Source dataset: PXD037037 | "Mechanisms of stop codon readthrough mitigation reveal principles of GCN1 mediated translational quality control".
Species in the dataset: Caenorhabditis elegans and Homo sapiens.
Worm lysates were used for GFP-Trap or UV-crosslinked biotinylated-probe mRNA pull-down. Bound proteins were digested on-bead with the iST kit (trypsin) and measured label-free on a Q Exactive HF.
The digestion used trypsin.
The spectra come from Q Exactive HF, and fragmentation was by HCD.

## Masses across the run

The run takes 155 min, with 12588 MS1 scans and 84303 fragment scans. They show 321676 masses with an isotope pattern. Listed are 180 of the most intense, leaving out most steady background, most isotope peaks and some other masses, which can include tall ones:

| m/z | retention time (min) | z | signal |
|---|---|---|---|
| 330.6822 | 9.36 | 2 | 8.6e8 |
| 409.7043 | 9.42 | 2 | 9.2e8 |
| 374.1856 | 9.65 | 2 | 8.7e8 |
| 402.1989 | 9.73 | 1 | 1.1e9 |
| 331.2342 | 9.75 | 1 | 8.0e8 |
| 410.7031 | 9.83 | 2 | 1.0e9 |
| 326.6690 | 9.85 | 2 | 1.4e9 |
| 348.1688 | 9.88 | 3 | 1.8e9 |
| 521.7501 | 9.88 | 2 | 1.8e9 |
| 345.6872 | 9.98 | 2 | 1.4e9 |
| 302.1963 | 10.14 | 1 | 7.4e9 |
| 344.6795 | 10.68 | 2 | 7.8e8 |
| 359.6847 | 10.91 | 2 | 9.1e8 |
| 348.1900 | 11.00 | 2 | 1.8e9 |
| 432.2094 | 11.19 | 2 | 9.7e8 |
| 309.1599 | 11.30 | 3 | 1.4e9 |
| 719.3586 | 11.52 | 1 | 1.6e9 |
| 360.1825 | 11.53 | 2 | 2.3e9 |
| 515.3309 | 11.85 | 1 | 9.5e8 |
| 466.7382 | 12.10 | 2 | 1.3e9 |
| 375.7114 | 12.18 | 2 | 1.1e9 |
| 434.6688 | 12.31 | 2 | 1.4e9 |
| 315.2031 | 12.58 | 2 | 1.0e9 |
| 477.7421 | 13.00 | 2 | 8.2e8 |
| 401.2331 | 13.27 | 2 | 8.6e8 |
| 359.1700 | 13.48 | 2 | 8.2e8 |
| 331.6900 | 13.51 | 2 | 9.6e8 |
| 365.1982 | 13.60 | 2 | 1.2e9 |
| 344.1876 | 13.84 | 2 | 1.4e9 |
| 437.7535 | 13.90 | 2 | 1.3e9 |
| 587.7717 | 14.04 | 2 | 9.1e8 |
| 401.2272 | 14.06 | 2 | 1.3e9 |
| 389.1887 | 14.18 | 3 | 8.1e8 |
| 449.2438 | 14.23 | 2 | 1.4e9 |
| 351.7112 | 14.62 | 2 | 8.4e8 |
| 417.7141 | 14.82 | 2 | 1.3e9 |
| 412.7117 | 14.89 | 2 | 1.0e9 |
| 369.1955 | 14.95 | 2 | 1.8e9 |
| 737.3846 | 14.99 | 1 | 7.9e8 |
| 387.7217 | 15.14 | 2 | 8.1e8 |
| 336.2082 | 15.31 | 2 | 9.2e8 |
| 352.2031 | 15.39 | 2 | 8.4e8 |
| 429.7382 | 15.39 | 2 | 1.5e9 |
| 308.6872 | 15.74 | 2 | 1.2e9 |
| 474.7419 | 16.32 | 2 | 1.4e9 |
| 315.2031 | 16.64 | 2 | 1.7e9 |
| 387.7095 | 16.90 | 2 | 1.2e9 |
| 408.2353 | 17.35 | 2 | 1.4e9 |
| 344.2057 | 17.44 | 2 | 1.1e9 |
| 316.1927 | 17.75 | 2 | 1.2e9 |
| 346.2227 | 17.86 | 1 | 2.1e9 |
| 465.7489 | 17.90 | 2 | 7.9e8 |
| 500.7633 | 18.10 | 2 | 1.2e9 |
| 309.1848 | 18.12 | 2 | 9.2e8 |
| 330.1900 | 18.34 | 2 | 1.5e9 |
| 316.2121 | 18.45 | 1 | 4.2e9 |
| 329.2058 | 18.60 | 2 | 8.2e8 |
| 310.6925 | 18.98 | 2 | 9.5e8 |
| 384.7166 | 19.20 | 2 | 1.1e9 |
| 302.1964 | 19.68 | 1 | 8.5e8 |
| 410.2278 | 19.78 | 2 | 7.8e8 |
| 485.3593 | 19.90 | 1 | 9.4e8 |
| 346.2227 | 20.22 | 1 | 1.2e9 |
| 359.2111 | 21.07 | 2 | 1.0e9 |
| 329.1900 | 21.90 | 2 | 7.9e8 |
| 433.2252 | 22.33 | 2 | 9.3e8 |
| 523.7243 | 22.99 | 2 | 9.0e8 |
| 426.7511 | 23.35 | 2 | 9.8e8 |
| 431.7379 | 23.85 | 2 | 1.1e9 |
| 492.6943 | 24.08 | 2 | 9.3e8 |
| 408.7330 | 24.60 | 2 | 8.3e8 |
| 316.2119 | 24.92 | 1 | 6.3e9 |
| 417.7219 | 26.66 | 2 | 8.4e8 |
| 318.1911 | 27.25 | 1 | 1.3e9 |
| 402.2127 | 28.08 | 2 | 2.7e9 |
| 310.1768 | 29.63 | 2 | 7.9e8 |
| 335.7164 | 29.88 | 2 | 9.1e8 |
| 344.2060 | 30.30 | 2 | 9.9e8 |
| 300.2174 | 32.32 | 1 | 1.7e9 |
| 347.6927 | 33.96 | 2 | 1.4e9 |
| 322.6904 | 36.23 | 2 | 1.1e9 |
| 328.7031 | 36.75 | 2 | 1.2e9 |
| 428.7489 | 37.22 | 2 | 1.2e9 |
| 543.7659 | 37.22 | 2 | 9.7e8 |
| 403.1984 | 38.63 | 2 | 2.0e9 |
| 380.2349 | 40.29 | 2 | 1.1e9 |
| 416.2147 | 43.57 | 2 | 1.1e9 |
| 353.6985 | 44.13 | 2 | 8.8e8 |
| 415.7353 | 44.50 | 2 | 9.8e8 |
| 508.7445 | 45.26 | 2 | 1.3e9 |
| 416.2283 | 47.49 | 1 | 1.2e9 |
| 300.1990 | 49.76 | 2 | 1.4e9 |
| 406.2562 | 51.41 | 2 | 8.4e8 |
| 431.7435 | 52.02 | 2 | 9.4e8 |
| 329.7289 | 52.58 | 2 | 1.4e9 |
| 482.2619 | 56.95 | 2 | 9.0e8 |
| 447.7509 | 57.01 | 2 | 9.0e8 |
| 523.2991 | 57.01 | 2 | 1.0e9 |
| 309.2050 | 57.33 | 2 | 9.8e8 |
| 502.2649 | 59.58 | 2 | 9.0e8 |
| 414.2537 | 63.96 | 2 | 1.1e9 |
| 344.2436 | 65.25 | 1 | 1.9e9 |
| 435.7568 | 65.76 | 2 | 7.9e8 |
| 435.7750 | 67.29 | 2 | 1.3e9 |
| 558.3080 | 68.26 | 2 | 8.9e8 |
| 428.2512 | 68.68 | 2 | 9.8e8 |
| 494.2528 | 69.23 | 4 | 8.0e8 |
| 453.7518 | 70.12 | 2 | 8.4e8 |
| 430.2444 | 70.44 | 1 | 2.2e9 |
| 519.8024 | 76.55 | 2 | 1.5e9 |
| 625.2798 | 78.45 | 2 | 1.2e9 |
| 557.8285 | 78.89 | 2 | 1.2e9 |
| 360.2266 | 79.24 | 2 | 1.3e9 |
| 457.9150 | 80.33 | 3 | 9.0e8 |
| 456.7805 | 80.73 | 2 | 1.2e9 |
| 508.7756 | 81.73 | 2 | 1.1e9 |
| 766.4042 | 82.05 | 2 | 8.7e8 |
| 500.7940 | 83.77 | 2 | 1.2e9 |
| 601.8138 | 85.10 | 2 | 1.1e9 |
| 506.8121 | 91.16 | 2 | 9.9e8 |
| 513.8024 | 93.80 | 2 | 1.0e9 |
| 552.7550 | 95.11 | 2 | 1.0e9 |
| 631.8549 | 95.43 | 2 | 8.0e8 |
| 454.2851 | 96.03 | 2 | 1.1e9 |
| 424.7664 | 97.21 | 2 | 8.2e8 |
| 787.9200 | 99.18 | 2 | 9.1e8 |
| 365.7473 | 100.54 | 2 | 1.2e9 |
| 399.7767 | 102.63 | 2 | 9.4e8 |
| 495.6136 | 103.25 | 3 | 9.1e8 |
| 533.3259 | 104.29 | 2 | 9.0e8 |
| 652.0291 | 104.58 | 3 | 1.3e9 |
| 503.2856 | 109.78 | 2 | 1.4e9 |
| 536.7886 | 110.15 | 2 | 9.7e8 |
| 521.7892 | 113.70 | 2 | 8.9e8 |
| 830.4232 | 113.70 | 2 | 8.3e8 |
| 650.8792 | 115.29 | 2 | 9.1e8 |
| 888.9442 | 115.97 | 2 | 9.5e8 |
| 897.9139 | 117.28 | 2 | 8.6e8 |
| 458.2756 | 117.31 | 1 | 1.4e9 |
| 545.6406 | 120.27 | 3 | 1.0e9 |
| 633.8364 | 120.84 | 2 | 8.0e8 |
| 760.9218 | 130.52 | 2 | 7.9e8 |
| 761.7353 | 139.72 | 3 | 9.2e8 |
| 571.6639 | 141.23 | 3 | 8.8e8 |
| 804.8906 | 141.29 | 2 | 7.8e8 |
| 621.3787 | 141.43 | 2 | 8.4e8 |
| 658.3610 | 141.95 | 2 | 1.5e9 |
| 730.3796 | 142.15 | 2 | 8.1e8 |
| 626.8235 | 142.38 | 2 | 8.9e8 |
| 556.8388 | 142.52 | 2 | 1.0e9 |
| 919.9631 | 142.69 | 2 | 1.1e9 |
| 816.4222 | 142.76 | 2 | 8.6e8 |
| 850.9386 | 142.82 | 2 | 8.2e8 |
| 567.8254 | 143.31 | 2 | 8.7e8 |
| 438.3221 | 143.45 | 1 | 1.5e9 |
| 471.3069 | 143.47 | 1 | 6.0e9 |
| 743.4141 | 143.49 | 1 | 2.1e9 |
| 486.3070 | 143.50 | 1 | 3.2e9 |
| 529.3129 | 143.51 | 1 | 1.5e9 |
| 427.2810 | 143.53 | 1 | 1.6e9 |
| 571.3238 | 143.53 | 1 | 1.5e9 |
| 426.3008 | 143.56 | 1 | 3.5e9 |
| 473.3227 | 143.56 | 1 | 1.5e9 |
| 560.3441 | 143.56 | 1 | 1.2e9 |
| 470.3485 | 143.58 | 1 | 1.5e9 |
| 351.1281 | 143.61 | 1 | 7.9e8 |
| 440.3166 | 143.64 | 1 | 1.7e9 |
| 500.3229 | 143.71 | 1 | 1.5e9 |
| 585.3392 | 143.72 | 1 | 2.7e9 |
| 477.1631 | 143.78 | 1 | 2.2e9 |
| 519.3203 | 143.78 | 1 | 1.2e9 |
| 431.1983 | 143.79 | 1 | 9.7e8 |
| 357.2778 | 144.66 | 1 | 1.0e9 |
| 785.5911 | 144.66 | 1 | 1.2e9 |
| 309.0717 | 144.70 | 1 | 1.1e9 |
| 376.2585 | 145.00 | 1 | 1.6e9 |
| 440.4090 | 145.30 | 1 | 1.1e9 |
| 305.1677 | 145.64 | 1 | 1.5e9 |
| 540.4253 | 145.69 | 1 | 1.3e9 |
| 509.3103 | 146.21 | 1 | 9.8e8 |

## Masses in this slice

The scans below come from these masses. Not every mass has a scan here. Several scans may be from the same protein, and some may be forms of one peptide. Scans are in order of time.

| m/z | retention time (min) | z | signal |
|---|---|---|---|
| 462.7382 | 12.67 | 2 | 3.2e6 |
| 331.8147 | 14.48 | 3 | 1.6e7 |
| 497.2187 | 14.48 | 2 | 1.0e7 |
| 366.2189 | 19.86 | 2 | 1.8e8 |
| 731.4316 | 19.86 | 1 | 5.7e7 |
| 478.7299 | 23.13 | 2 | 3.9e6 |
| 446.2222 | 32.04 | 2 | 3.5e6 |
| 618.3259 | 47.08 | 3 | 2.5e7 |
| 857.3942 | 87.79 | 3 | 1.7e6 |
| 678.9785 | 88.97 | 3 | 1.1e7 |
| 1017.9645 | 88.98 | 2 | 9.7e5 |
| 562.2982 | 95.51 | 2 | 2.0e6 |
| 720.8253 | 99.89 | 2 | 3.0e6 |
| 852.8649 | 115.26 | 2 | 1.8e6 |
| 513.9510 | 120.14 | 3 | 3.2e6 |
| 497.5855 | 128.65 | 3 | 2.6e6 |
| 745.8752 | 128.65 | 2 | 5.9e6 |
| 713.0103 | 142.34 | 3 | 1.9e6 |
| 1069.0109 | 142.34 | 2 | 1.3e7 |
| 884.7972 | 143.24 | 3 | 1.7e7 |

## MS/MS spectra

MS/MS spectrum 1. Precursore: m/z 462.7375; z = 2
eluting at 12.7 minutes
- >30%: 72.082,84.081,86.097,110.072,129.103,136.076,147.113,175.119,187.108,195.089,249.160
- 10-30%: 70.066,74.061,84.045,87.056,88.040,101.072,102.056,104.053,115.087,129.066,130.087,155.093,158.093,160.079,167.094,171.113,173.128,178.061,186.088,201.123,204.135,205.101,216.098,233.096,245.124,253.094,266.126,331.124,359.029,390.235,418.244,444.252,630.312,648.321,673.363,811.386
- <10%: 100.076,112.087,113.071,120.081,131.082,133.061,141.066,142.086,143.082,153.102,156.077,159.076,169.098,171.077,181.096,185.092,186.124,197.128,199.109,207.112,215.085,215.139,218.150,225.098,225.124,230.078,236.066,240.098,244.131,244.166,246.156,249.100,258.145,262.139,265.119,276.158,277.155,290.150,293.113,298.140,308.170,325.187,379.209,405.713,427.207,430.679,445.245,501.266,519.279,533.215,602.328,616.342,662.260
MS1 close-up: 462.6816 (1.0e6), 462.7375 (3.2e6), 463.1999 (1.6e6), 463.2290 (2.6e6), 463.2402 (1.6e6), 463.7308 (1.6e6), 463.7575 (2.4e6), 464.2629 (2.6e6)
Putative IDs:
1. LYEEK[+58.0055]GK, probability 0.75
2. something unlisted, probability 0.25
Interpreted peaks: 147.113 (y1), 204.135 (y2), 390.235 (y3), 519.279 (y4), 648.321 (y5), 811.386 (y6), 277.155 (b2), 129.103 (y1-H2O), 130.087 (y1-NH3), 186.124 (y2-H2O), 187.108 (y2-NH3), 501.266 (y4-H2O), 630.312 (y5-H2O), 249.160 (a2), 84.045 (E-H2O immonium), 84.081 (K-NH3 immonium), 86.097 (L/I immonium), 102.056 (E immonium), 136.076 (Y immonium)

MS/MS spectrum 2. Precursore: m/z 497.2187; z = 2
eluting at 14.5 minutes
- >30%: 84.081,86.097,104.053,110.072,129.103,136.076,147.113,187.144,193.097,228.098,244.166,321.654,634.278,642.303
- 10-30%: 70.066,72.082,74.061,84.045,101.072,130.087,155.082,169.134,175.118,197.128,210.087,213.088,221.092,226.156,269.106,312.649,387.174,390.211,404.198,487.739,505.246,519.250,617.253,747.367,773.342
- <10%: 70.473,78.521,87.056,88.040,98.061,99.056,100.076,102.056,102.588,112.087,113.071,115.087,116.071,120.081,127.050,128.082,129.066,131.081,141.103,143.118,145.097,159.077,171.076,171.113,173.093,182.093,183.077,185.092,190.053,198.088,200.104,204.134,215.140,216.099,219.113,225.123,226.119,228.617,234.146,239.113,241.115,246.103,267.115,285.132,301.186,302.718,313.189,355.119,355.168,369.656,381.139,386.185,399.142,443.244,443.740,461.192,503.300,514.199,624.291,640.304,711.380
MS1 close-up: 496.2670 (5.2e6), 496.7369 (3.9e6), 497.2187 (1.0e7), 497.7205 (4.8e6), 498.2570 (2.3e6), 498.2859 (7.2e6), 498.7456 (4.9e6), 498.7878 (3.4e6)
Putative IDs:
1. GYMHTC[+57.0215]PK, probability 0.99
Interpreted peaks: 147.113 (y1), 244.166 (y2), 404.198 (y3), 505.246 (y4), 642.303 (y5), 321.654 (y5++), 773.342 (y6), 387.174 (y6++), 221.092 (b2), 129.103 (y1-H2O), 130.087 (y1-NH3), 226.156 (y2-H2O), 386.185 (y3-H2O), 624.291 (y5-H2O), 312.649 (y5-H2O++), 193.097 (a2), 399.142 (int(HTC[+57.0215])), 70.066 (P immonium), 74.061 (T immonium), 84.081 (K-NH3 immonium), 104.053 (M immonium), 110.072 (H immonium), 136.076 (Y immonium)
Further peaks fit a co-eluting peptide: GSTIDESQR/2 at m/z 496.74, with 175.118 (y1), 390.211 (y3), 519.250 (y4), 634.278 (y5), 747.367 (y6)

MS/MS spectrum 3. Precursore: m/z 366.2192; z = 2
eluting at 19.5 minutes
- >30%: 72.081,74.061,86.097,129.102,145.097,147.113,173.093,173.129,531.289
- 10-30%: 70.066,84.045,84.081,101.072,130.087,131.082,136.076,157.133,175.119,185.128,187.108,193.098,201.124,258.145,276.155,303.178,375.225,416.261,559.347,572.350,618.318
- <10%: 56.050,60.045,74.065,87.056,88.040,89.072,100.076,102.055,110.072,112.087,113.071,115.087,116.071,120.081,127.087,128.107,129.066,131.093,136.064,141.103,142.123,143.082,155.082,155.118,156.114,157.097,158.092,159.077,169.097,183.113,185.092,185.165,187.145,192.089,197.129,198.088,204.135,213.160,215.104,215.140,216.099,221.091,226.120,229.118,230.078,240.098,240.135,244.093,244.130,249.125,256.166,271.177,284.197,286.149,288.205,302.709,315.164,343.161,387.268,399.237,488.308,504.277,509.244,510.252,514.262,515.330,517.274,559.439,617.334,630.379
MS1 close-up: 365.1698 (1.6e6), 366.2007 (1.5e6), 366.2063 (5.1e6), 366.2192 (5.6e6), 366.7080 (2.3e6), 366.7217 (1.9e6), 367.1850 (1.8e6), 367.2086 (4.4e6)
Putative IDs:
1. TAALVEK, probability 0.99
Interpreted peaks: 147.113 (y1), 276.155 (y2), 375.225 (y3), 488.308 (y4), 559.347 (y5), 630.379 (y6), 173.093 (b2), 244.130 (b3), 129.102 (y1-H2O), 130.087 (y1-NH3), 258.145 (y2-H2O), 155.082 (b2-H2O), 226.120 (b3-H2O), 74.061 (a1), 145.097 (a2), 256.166 (int(AAL)), 284.197 (int(ALV)), 72.081 (V immonium), 84.045 (E-H2O immonium), 84.081 (K-NH3 immonium), 86.097 (L/I immonium), 102.055 (E immonium)

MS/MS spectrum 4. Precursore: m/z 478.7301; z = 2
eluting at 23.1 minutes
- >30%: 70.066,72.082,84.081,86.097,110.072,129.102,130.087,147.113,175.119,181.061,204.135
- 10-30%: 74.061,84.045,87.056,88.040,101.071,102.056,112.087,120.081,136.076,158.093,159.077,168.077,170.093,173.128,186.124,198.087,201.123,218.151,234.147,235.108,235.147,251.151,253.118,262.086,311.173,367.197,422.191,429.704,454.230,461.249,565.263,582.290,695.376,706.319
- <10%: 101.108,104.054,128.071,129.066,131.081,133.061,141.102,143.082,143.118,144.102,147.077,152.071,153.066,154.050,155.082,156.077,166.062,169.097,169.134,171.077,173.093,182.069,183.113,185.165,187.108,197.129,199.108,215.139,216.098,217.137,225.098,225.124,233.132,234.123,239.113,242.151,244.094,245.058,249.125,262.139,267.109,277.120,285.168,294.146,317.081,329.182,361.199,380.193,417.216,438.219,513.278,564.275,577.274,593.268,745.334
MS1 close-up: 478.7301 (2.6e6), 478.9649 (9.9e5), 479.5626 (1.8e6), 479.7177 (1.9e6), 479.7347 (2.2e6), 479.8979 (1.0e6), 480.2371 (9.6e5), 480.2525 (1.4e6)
Putative IDs:
1. NM[+15.9949]LQSYGK, probability 0.99
Interpreted peaks: 147.113 (y1), 204.135 (y2), 367.197 (y3), 454.230 (y4), 582.290 (y5), 695.376 (y6), 262.086 (b2), 129.102 (y1-H2O), 130.087 (y1-NH3), 186.124 (y2-H2O), 187.108 (y2-NH3), 564.275 (y5-H2O), 565.263 (y5-NH3), 198.087 (b2-CH4SO), 245.058 (b2-NH3), 311.173 (b3-CH4SO), 87.056 (a1), 329.182 (int(LQS)), 84.045 (Q-NH3 immonium), 84.081 (K-NH3 immonium), 86.097 (L/I immonium), 101.071 (Q immonium), 101.108 (K immonium), 104.054 (M immonium), 136.076 (Y immonium)

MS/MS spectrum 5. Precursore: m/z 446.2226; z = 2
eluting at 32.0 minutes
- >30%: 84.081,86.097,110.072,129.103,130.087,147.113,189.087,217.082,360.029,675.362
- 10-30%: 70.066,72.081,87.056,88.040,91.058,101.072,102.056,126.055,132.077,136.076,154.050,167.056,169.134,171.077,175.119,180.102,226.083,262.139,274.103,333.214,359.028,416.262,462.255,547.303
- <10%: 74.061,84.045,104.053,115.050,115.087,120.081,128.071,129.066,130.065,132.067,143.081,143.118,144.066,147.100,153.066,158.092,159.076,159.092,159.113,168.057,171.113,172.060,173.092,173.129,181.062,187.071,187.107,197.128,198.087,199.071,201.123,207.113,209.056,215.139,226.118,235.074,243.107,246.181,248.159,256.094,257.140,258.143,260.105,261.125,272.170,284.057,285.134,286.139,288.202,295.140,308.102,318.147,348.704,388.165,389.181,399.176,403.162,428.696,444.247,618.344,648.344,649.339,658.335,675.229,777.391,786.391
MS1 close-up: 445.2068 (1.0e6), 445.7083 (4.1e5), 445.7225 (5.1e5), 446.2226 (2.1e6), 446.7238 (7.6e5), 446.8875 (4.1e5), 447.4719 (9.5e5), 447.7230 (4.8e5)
Putative IDs:
1. SEGAMQLR, probability 0.99
Interpreted peaks: 175.119 (y1), 288.202 (y2), 416.262 (y3), 547.303 (y4), 618.344 (y5), 675.362 (y6), 217.082 (b2), 274.103 (b3), 158.092 (y1-NH3), 658.335 (y6-NH3), 786.391 (y7-H2O), 199.071 (b2-H2O), 256.094 (b3-H2O), 189.087 (a2), 260.105 (int(GAM)), 388.165 (int(GAMQ)), 84.045 (E-H2O immonium), 86.097 (L/I immonium), 101.072 (Q immonium), 102.056 (E immonium), 104.053 (M immonium)

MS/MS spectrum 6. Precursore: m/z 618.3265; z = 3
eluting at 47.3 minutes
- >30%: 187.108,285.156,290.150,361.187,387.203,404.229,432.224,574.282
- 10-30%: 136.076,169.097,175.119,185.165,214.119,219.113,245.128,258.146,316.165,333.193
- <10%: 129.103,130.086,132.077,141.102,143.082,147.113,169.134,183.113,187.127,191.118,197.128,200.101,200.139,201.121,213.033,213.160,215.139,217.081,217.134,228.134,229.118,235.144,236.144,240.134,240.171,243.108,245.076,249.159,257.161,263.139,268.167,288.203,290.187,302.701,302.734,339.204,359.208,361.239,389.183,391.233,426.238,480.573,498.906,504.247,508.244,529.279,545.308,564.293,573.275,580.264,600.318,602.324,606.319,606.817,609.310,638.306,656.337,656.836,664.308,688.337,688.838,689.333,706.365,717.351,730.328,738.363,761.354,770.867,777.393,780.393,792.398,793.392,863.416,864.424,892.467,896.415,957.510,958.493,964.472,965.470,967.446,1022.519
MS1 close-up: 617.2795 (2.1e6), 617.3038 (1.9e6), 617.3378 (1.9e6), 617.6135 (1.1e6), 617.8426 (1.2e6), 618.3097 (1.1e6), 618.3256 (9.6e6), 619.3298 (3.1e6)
Putative IDs: no reliable match

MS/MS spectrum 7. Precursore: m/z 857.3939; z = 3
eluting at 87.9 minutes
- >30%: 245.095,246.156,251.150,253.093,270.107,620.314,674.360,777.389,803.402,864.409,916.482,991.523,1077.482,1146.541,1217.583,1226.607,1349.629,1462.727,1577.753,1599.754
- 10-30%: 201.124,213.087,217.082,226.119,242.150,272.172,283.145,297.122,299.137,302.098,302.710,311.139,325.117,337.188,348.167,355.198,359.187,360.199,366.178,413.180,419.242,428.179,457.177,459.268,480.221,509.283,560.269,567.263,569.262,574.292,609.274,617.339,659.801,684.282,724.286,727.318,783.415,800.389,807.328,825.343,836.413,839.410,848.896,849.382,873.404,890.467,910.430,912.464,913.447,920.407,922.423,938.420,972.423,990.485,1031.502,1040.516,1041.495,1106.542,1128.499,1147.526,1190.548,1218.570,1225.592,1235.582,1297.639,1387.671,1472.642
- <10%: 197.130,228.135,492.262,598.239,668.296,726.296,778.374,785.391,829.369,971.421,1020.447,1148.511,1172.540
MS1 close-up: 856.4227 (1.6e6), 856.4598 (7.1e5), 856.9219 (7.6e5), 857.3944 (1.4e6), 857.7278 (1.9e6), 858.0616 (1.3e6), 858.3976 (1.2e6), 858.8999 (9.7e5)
Putative IDs: none found

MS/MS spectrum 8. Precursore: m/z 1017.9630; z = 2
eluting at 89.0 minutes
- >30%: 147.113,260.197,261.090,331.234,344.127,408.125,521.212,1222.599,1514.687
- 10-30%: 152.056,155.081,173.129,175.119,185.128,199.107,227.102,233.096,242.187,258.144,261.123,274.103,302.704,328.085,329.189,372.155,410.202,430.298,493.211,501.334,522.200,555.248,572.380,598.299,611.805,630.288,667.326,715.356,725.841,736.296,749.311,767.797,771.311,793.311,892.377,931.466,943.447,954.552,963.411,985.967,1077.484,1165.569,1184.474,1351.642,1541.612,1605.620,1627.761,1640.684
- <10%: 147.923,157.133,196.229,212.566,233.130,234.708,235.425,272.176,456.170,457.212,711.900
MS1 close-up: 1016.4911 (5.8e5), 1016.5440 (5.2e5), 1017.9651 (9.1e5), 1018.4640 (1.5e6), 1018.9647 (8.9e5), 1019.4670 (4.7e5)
Putative IDs:
1. MEM[+15.9949]LYEGPHDDEAAVAIK, probability 0.98
Interpreted peaks: 147.113 (y1), 260.197 (y2), 331.234 (y3), 430.298 (y4), 501.334 (y5), 572.380 (y6), 931.466 (y9), 1165.569 (y11), 1222.599 (y12), 611.805 (y12++), 1351.642 (y13), 1514.687 (y14), 261.090 (b2), 408.125 (b3), 521.212 (b4), 767.797 (b13++), 1605.620 (b14), 242.187 (y2-H2O), 667.326 (y13-H2O++), 943.447 (y17-H2O++), 344.127 (b3-CH4SO), 457.212 (b4-CH4SO), 749.311 (b6-CH4SO), 1541.612 (b14-CH4SO), 1640.684 (b15-CH4SO), 233.096 (a2), 493.211 (a4), 155.081 (int(GP)), 157.133 (int(AI-CO)), 185.128 (int(AI))

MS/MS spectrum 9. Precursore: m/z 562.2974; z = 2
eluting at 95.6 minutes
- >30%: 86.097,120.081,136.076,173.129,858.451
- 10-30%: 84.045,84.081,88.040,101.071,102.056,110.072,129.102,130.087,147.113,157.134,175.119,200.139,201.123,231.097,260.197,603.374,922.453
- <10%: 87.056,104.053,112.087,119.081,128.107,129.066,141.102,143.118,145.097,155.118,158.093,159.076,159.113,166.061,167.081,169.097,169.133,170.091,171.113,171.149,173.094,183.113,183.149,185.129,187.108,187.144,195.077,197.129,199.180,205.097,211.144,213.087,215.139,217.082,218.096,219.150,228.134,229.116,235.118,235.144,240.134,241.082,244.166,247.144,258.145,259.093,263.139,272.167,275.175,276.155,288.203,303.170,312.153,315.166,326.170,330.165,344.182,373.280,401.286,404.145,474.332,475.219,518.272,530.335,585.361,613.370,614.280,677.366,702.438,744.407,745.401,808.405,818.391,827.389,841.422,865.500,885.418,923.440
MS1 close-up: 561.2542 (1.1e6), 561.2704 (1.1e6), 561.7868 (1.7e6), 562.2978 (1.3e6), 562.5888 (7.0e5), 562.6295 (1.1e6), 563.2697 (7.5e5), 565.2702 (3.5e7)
Putative IDs:
1. EEYVETILK, probability 0.99
Interpreted peaks: 147.113 (y1), 260.197 (y2), 373.280 (y3), 474.332 (y4), 603.374 (y5), 702.438 (y6), 865.500 (y7), 259.093 (b2), 129.102 (y1-H2O), 130.087 (y1-NH3), 585.361 (y5-H2O), 241.082 (b2-H2O), 404.145 (b3-H2O), 102.056 (a1), 231.097 (a2), 312.153 (int(VET-H2O)), 326.170 (int(ETI-H2O)), 330.165 (int(VET)), 344.182 (int(ETI)), 84.045 (E-H2O immonium), 84.081 (K-NH3 immonium), 86.097 (L/I immonium), 136.076 (Y immonium)

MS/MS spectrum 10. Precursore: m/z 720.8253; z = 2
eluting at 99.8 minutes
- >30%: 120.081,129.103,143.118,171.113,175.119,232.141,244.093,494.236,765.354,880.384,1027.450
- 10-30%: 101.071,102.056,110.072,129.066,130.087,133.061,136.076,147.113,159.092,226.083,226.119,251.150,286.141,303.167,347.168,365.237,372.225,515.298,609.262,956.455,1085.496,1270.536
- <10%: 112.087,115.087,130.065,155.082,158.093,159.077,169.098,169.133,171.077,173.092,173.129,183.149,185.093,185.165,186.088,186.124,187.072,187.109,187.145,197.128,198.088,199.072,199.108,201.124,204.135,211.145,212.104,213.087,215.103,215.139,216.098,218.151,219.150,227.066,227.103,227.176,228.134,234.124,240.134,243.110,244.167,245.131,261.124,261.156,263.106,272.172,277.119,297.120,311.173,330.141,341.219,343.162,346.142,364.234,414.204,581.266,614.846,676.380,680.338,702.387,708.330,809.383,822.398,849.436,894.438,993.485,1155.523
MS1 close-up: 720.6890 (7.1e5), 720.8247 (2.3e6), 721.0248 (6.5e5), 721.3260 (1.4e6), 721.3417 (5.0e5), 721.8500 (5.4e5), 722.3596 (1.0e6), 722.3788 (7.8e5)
Putative IDs: unknown

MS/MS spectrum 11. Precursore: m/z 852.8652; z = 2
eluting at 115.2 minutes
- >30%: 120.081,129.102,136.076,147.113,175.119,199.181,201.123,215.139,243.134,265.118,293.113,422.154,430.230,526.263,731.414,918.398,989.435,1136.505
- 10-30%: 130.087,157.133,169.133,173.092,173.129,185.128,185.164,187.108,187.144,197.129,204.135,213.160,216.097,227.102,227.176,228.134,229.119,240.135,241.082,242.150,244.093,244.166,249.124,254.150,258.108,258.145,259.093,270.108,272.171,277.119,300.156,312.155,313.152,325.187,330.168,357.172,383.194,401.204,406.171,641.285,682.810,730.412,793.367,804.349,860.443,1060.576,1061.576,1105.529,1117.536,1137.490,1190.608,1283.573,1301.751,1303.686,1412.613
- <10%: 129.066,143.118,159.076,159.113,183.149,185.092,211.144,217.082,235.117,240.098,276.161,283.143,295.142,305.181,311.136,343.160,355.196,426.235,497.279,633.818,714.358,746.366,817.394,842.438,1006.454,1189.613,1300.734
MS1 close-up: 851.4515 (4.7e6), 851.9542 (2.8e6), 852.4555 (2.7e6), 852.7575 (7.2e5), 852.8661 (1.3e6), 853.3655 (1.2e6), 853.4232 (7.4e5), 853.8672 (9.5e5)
Putative IDs:
1. YEEFFANYDSYTR, probability 0.99
Interpreted peaks: 175.119 (y1), 526.263 (y4), 641.285 (y5), 804.349 (y6), 918.398 (y7), 989.435 (y8), 1136.505 (y9), 1283.573 (y10), 1412.613 (y11), 293.113 (b2), 422.154 (b3), 265.118 (a2), 120.081 (F immonium), 136.076 (Y immonium)
Further peaks fit a co-eluting peptide: LEGTLESLEPSQLASK/2 at m/z 851.45, with 147.113 (y1), 243.134 (b2), 300.156 (b3), 305.181 (y3), 401.204 (b4), 730.412 (y7)

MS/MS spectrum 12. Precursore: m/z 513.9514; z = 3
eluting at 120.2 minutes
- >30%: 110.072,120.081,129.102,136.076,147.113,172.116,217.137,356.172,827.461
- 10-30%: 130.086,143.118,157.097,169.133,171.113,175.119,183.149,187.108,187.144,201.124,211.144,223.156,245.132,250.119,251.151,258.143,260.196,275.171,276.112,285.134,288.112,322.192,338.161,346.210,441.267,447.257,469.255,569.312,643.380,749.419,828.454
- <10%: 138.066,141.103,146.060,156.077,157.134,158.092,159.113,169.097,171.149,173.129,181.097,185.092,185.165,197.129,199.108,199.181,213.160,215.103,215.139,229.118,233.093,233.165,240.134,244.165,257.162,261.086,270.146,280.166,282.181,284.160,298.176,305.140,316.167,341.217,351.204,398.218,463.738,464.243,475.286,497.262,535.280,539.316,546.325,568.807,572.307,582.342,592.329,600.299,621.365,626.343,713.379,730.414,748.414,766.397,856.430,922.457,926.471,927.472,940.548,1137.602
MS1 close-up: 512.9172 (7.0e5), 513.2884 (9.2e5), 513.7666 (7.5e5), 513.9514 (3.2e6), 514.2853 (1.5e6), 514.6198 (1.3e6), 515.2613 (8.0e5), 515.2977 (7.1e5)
Putative IDs:
1. MIAFHLPSPVTAQK, probability 0.99
Interpreted peaks: 147.113 (y1), 275.171 (y2), 346.210 (y3), 447.257 (y4), 546.325 (y5), 643.380 (y6), 322.192 (y6++), 730.414 (y7), 827.461 (y8), 940.548 (y9), 539.316 (y10++), 245.132 (b2), 316.167 (b3), 600.299 (b5), 713.379 (b6), 129.102 (y1-H2O), 130.086 (y1-NH3), 257.162 (y2-H2O), 258.143 (y2-NH3), 626.343 (y6-NH3), 217.137 (a2), 280.166 (int(LPS-H2O)), 284.160 (int(SPV)), 298.176 (int(LPS)), 356.172 (int(AFH)), 398.218 (int(FHL)), 469.255 (int(IAFH)), 110.072 (H immonium), 120.081 (F immonium)

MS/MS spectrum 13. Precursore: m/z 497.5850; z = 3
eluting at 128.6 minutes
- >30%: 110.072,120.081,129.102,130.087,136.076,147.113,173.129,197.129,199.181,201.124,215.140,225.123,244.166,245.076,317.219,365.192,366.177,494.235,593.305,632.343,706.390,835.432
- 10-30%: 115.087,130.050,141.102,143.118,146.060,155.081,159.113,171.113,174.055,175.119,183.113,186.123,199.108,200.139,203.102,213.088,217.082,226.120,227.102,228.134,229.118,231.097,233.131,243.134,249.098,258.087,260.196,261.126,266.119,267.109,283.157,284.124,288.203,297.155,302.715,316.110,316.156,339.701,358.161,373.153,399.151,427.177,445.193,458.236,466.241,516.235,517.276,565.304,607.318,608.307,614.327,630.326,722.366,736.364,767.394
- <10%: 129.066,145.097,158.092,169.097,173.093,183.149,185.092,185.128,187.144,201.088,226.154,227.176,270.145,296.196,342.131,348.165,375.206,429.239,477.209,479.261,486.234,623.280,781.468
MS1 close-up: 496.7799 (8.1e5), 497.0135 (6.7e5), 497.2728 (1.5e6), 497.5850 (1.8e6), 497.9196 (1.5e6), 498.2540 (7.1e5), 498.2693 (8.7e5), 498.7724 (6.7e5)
Putative IDs:
1. ISLDEATEPW[+31.9898]GIK, probability 0.90
Interpreted peaks: 147.113 (y1), 260.196 (y2), 317.219 (y3), 159.113 (y3++), 632.343 (y5), 201.124 (b2), 429.239 (b4), 129.102 (y1-H2O), 130.087 (y1-NH3), 517.276 (y4-H2O), 458.236 (y8-H2O++), 183.113 (b2-H2O), 296.196 (b3-H2O), 173.129 (a2), 358.161 (int(LDE)), 373.153 (int(PW[+31.9898]G)), 445.193 (int(SLDE)), 486.234 (int(PW[+31.9898]GI))

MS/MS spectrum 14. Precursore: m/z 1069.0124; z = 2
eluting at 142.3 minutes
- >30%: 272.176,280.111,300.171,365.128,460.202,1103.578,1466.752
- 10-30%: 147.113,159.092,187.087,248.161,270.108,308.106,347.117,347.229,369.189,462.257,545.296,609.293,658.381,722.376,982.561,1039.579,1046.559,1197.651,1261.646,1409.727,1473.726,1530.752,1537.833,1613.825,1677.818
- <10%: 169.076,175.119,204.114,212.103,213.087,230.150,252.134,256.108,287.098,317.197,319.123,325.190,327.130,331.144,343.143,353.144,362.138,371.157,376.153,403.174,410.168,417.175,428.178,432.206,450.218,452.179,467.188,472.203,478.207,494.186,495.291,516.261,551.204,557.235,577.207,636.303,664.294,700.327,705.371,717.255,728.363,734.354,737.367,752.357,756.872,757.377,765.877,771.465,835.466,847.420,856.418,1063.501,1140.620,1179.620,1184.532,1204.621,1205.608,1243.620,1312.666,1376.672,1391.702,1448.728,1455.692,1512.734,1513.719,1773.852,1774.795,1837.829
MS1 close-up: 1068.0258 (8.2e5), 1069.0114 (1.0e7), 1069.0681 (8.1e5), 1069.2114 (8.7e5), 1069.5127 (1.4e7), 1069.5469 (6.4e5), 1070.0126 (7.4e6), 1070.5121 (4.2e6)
Putative IDs:
1. IWC[+57.0215]FGPDGTGPNLLM[+15.9949]DVTK, probability 0.99
Interpreted peaks: 147.113 (y1), 248.161 (y2), 347.229 (y3), 462.257 (y4), 609.293 (y5), 722.376 (y6), 835.466 (y7), 1046.559 (y9), 1103.578 (y10), 1204.621 (y11), 1261.646 (y12), 1376.672 (y13), 1473.726 (y14), 737.367 (y14++), 1530.752 (y15), 765.877 (y15++), 1677.818 (y16), 300.171 (b2), 460.202 (b3), 664.294 (b5), 230.150 (y2-H2O), 545.296 (y5-CH4SO), 658.381 (y6-CH4SO), 771.465 (y7-CH4SO), 982.561 (y9-CH4SO), 1039.579 (y10-CH4SO), 1140.620 (y11-CH4SO), 1197.651 (y12-CH4SO), 1409.727 (y14-CH4SO), 705.371 (y14-CH4SO++), 728.363 (y14-H2O++), 1466.752 (y15-CH4SO), 1512.734 (y15-H2O), 1513.719 (y15-NH3), 756.872 (y15-H2O++), 1613.825 (y16-CH4SO), 1773.852 (y17-CH4SO), 272.176 (a2), 432.206 (a3), 212.103 (int(PN)), 213.087 (int(PD)), 270.108 (int(GPD)), 280.111 (int(C[+57.0215]F-CO)), 308.106 (int(C[+57.0215]F)), 319.123 (int(WC[+57.0215]-CO)), 325.190 (int(PNL)), 327.130 (int(GPDG)), 347.117 (int(WC[+57.0215])), 362.138 (int(M[+15.9949]DV)), 365.128 (int(C[+57.0215]FG)), 371.157 (int(PDGT)), 376.153 (int(LM[+15.9949]D)), 417.175 (int(FGPD)), 428.178 (int(PDGTG)), 494.186 (int(WC[+57.0215]F)), 551.204 (int(WC[+57.0215]FG)), 159.092 (W immonium), 757.377 (y15-H2O++ iso1)

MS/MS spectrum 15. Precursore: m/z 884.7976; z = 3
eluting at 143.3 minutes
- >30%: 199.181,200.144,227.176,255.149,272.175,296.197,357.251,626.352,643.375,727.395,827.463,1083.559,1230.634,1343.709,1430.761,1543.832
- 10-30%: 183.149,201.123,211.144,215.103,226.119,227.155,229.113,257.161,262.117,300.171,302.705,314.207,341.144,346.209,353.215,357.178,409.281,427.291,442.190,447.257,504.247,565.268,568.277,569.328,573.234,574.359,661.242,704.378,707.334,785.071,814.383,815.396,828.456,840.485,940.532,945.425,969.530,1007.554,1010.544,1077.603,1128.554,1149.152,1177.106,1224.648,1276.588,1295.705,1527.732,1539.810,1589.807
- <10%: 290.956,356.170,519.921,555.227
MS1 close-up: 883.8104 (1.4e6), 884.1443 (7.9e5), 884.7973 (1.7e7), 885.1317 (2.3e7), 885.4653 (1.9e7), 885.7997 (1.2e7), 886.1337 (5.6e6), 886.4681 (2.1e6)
Relative to scan 12, the neutral mass is about 1112.54 Da heavier. Shared peaks include that scan's y3, y4, y6, y8 and y9.
Putative IDs:
1. WLPAGDTMLQMIAFHLPSPVTAQK, probability 0.90
Interpreted peaks: 346.209 (y3), 447.257 (y4), 643.375 (y6), 827.463 (y8), 940.532 (y9), 1077.603 (y10), 1295.705 (y12), 1177.106 (y22++), 785.071 (y22+++), 300.171 (b2), 257.161 (y2-H2O), 626.352 (y6-NH3), 1224.648 (y23-H2O++), 272.175 (a2), 226.119 (int(PAG)), 341.144 (int(PAGD)), 356.170 (int(AFH)), 442.190 (int(PAGDT)), 573.234 (int(PAGDTM))

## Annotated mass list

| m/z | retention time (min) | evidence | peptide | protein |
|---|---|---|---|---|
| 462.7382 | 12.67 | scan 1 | LYEEK[+58.0055]GK (uncertain) | Mitochondrial cytochrome c oxidase subunit VIc/VIIs domain-containing protein (Q9BHL9), if the peptide is right |
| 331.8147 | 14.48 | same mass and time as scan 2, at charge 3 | GYMHTC[+57.0215]PK | Mitochondrial cytochrome c oxidase subunit VIc/VIIs domain-containing protein (Q9BHL9) |
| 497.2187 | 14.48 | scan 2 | GYMHTC[+57.0215]PK | Mitochondrial cytochrome c oxidase subunit VIc/VIIs domain-containing protein (Q9BHL9) |
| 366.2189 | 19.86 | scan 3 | TAALVEK | eef-2 |
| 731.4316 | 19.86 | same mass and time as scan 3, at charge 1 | TAALVEK | eef-2 |
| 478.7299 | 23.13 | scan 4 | NM[+15.9949]LQSYGK | Mitochondrial cytochrome c oxidase subunit VIc/VIIs domain-containing protein (Q9BHL9) |
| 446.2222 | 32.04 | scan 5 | SEGAMQLR | sto-1 |
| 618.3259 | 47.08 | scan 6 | unknown | - |
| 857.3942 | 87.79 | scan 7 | unknown | - |
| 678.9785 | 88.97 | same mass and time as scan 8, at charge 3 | MEM[+15.9949]LYEGPHDDEAAVAIK | eef-2 |
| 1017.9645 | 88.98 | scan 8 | MEM[+15.9949]LYEGPHDDEAAVAIK | eef-2 |
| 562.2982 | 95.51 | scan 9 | EEYVETILK | algn-11 |
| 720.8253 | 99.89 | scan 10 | unknown | - |
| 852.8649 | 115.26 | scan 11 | YEEFFANYDSYTR | a variant or close relative of Mitochondrial cytochrome c oxidase subunit VIc/VIIs domain-containing protein (Q9BHL9) |
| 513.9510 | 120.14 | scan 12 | MIAFHLPSPVTAQK | eef-2 |
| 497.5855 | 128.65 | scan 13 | ISLDEATEPW[+31.9898]GIK | sto-1 |
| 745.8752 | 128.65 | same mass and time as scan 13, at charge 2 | ISLDEATEPW[+31.9898]GIK | sto-1 |
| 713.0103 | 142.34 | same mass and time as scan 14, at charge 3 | IWC[+57.0215]FGPDGTGPNLLM[+15.9949]DVTK | eef-2 |
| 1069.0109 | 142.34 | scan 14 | IWC[+57.0215]FGPDGTGPNLLM[+15.9949]DVTK | eef-2 |
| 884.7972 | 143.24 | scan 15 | WLPAGDTMLQMIAFHLPSPVTAQK | eef-2 |

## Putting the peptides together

- Scans 2, 4 and 11: 3 peptides of Mitochondrial cytochrome c oxidase subunit VIc/VIIs domain-containing protein (CELE_Y111B2A.2, Q9BHL9) or of its close relatives. Scan 1 may belong here too.
- Scans 3, 8, 12, 14 and 15: 5 peptides of Elongation factor 2 (eef-2, P29691). These scans cover residues 306-312, 337-360, 363-380 and 643-661 of its 852 residues.
- Scans 5 and 13: 2 peptides of Stomatin-1 (sto-1, Q19200). These scans cover residues 185-197 and 253-260 of its 330 residues.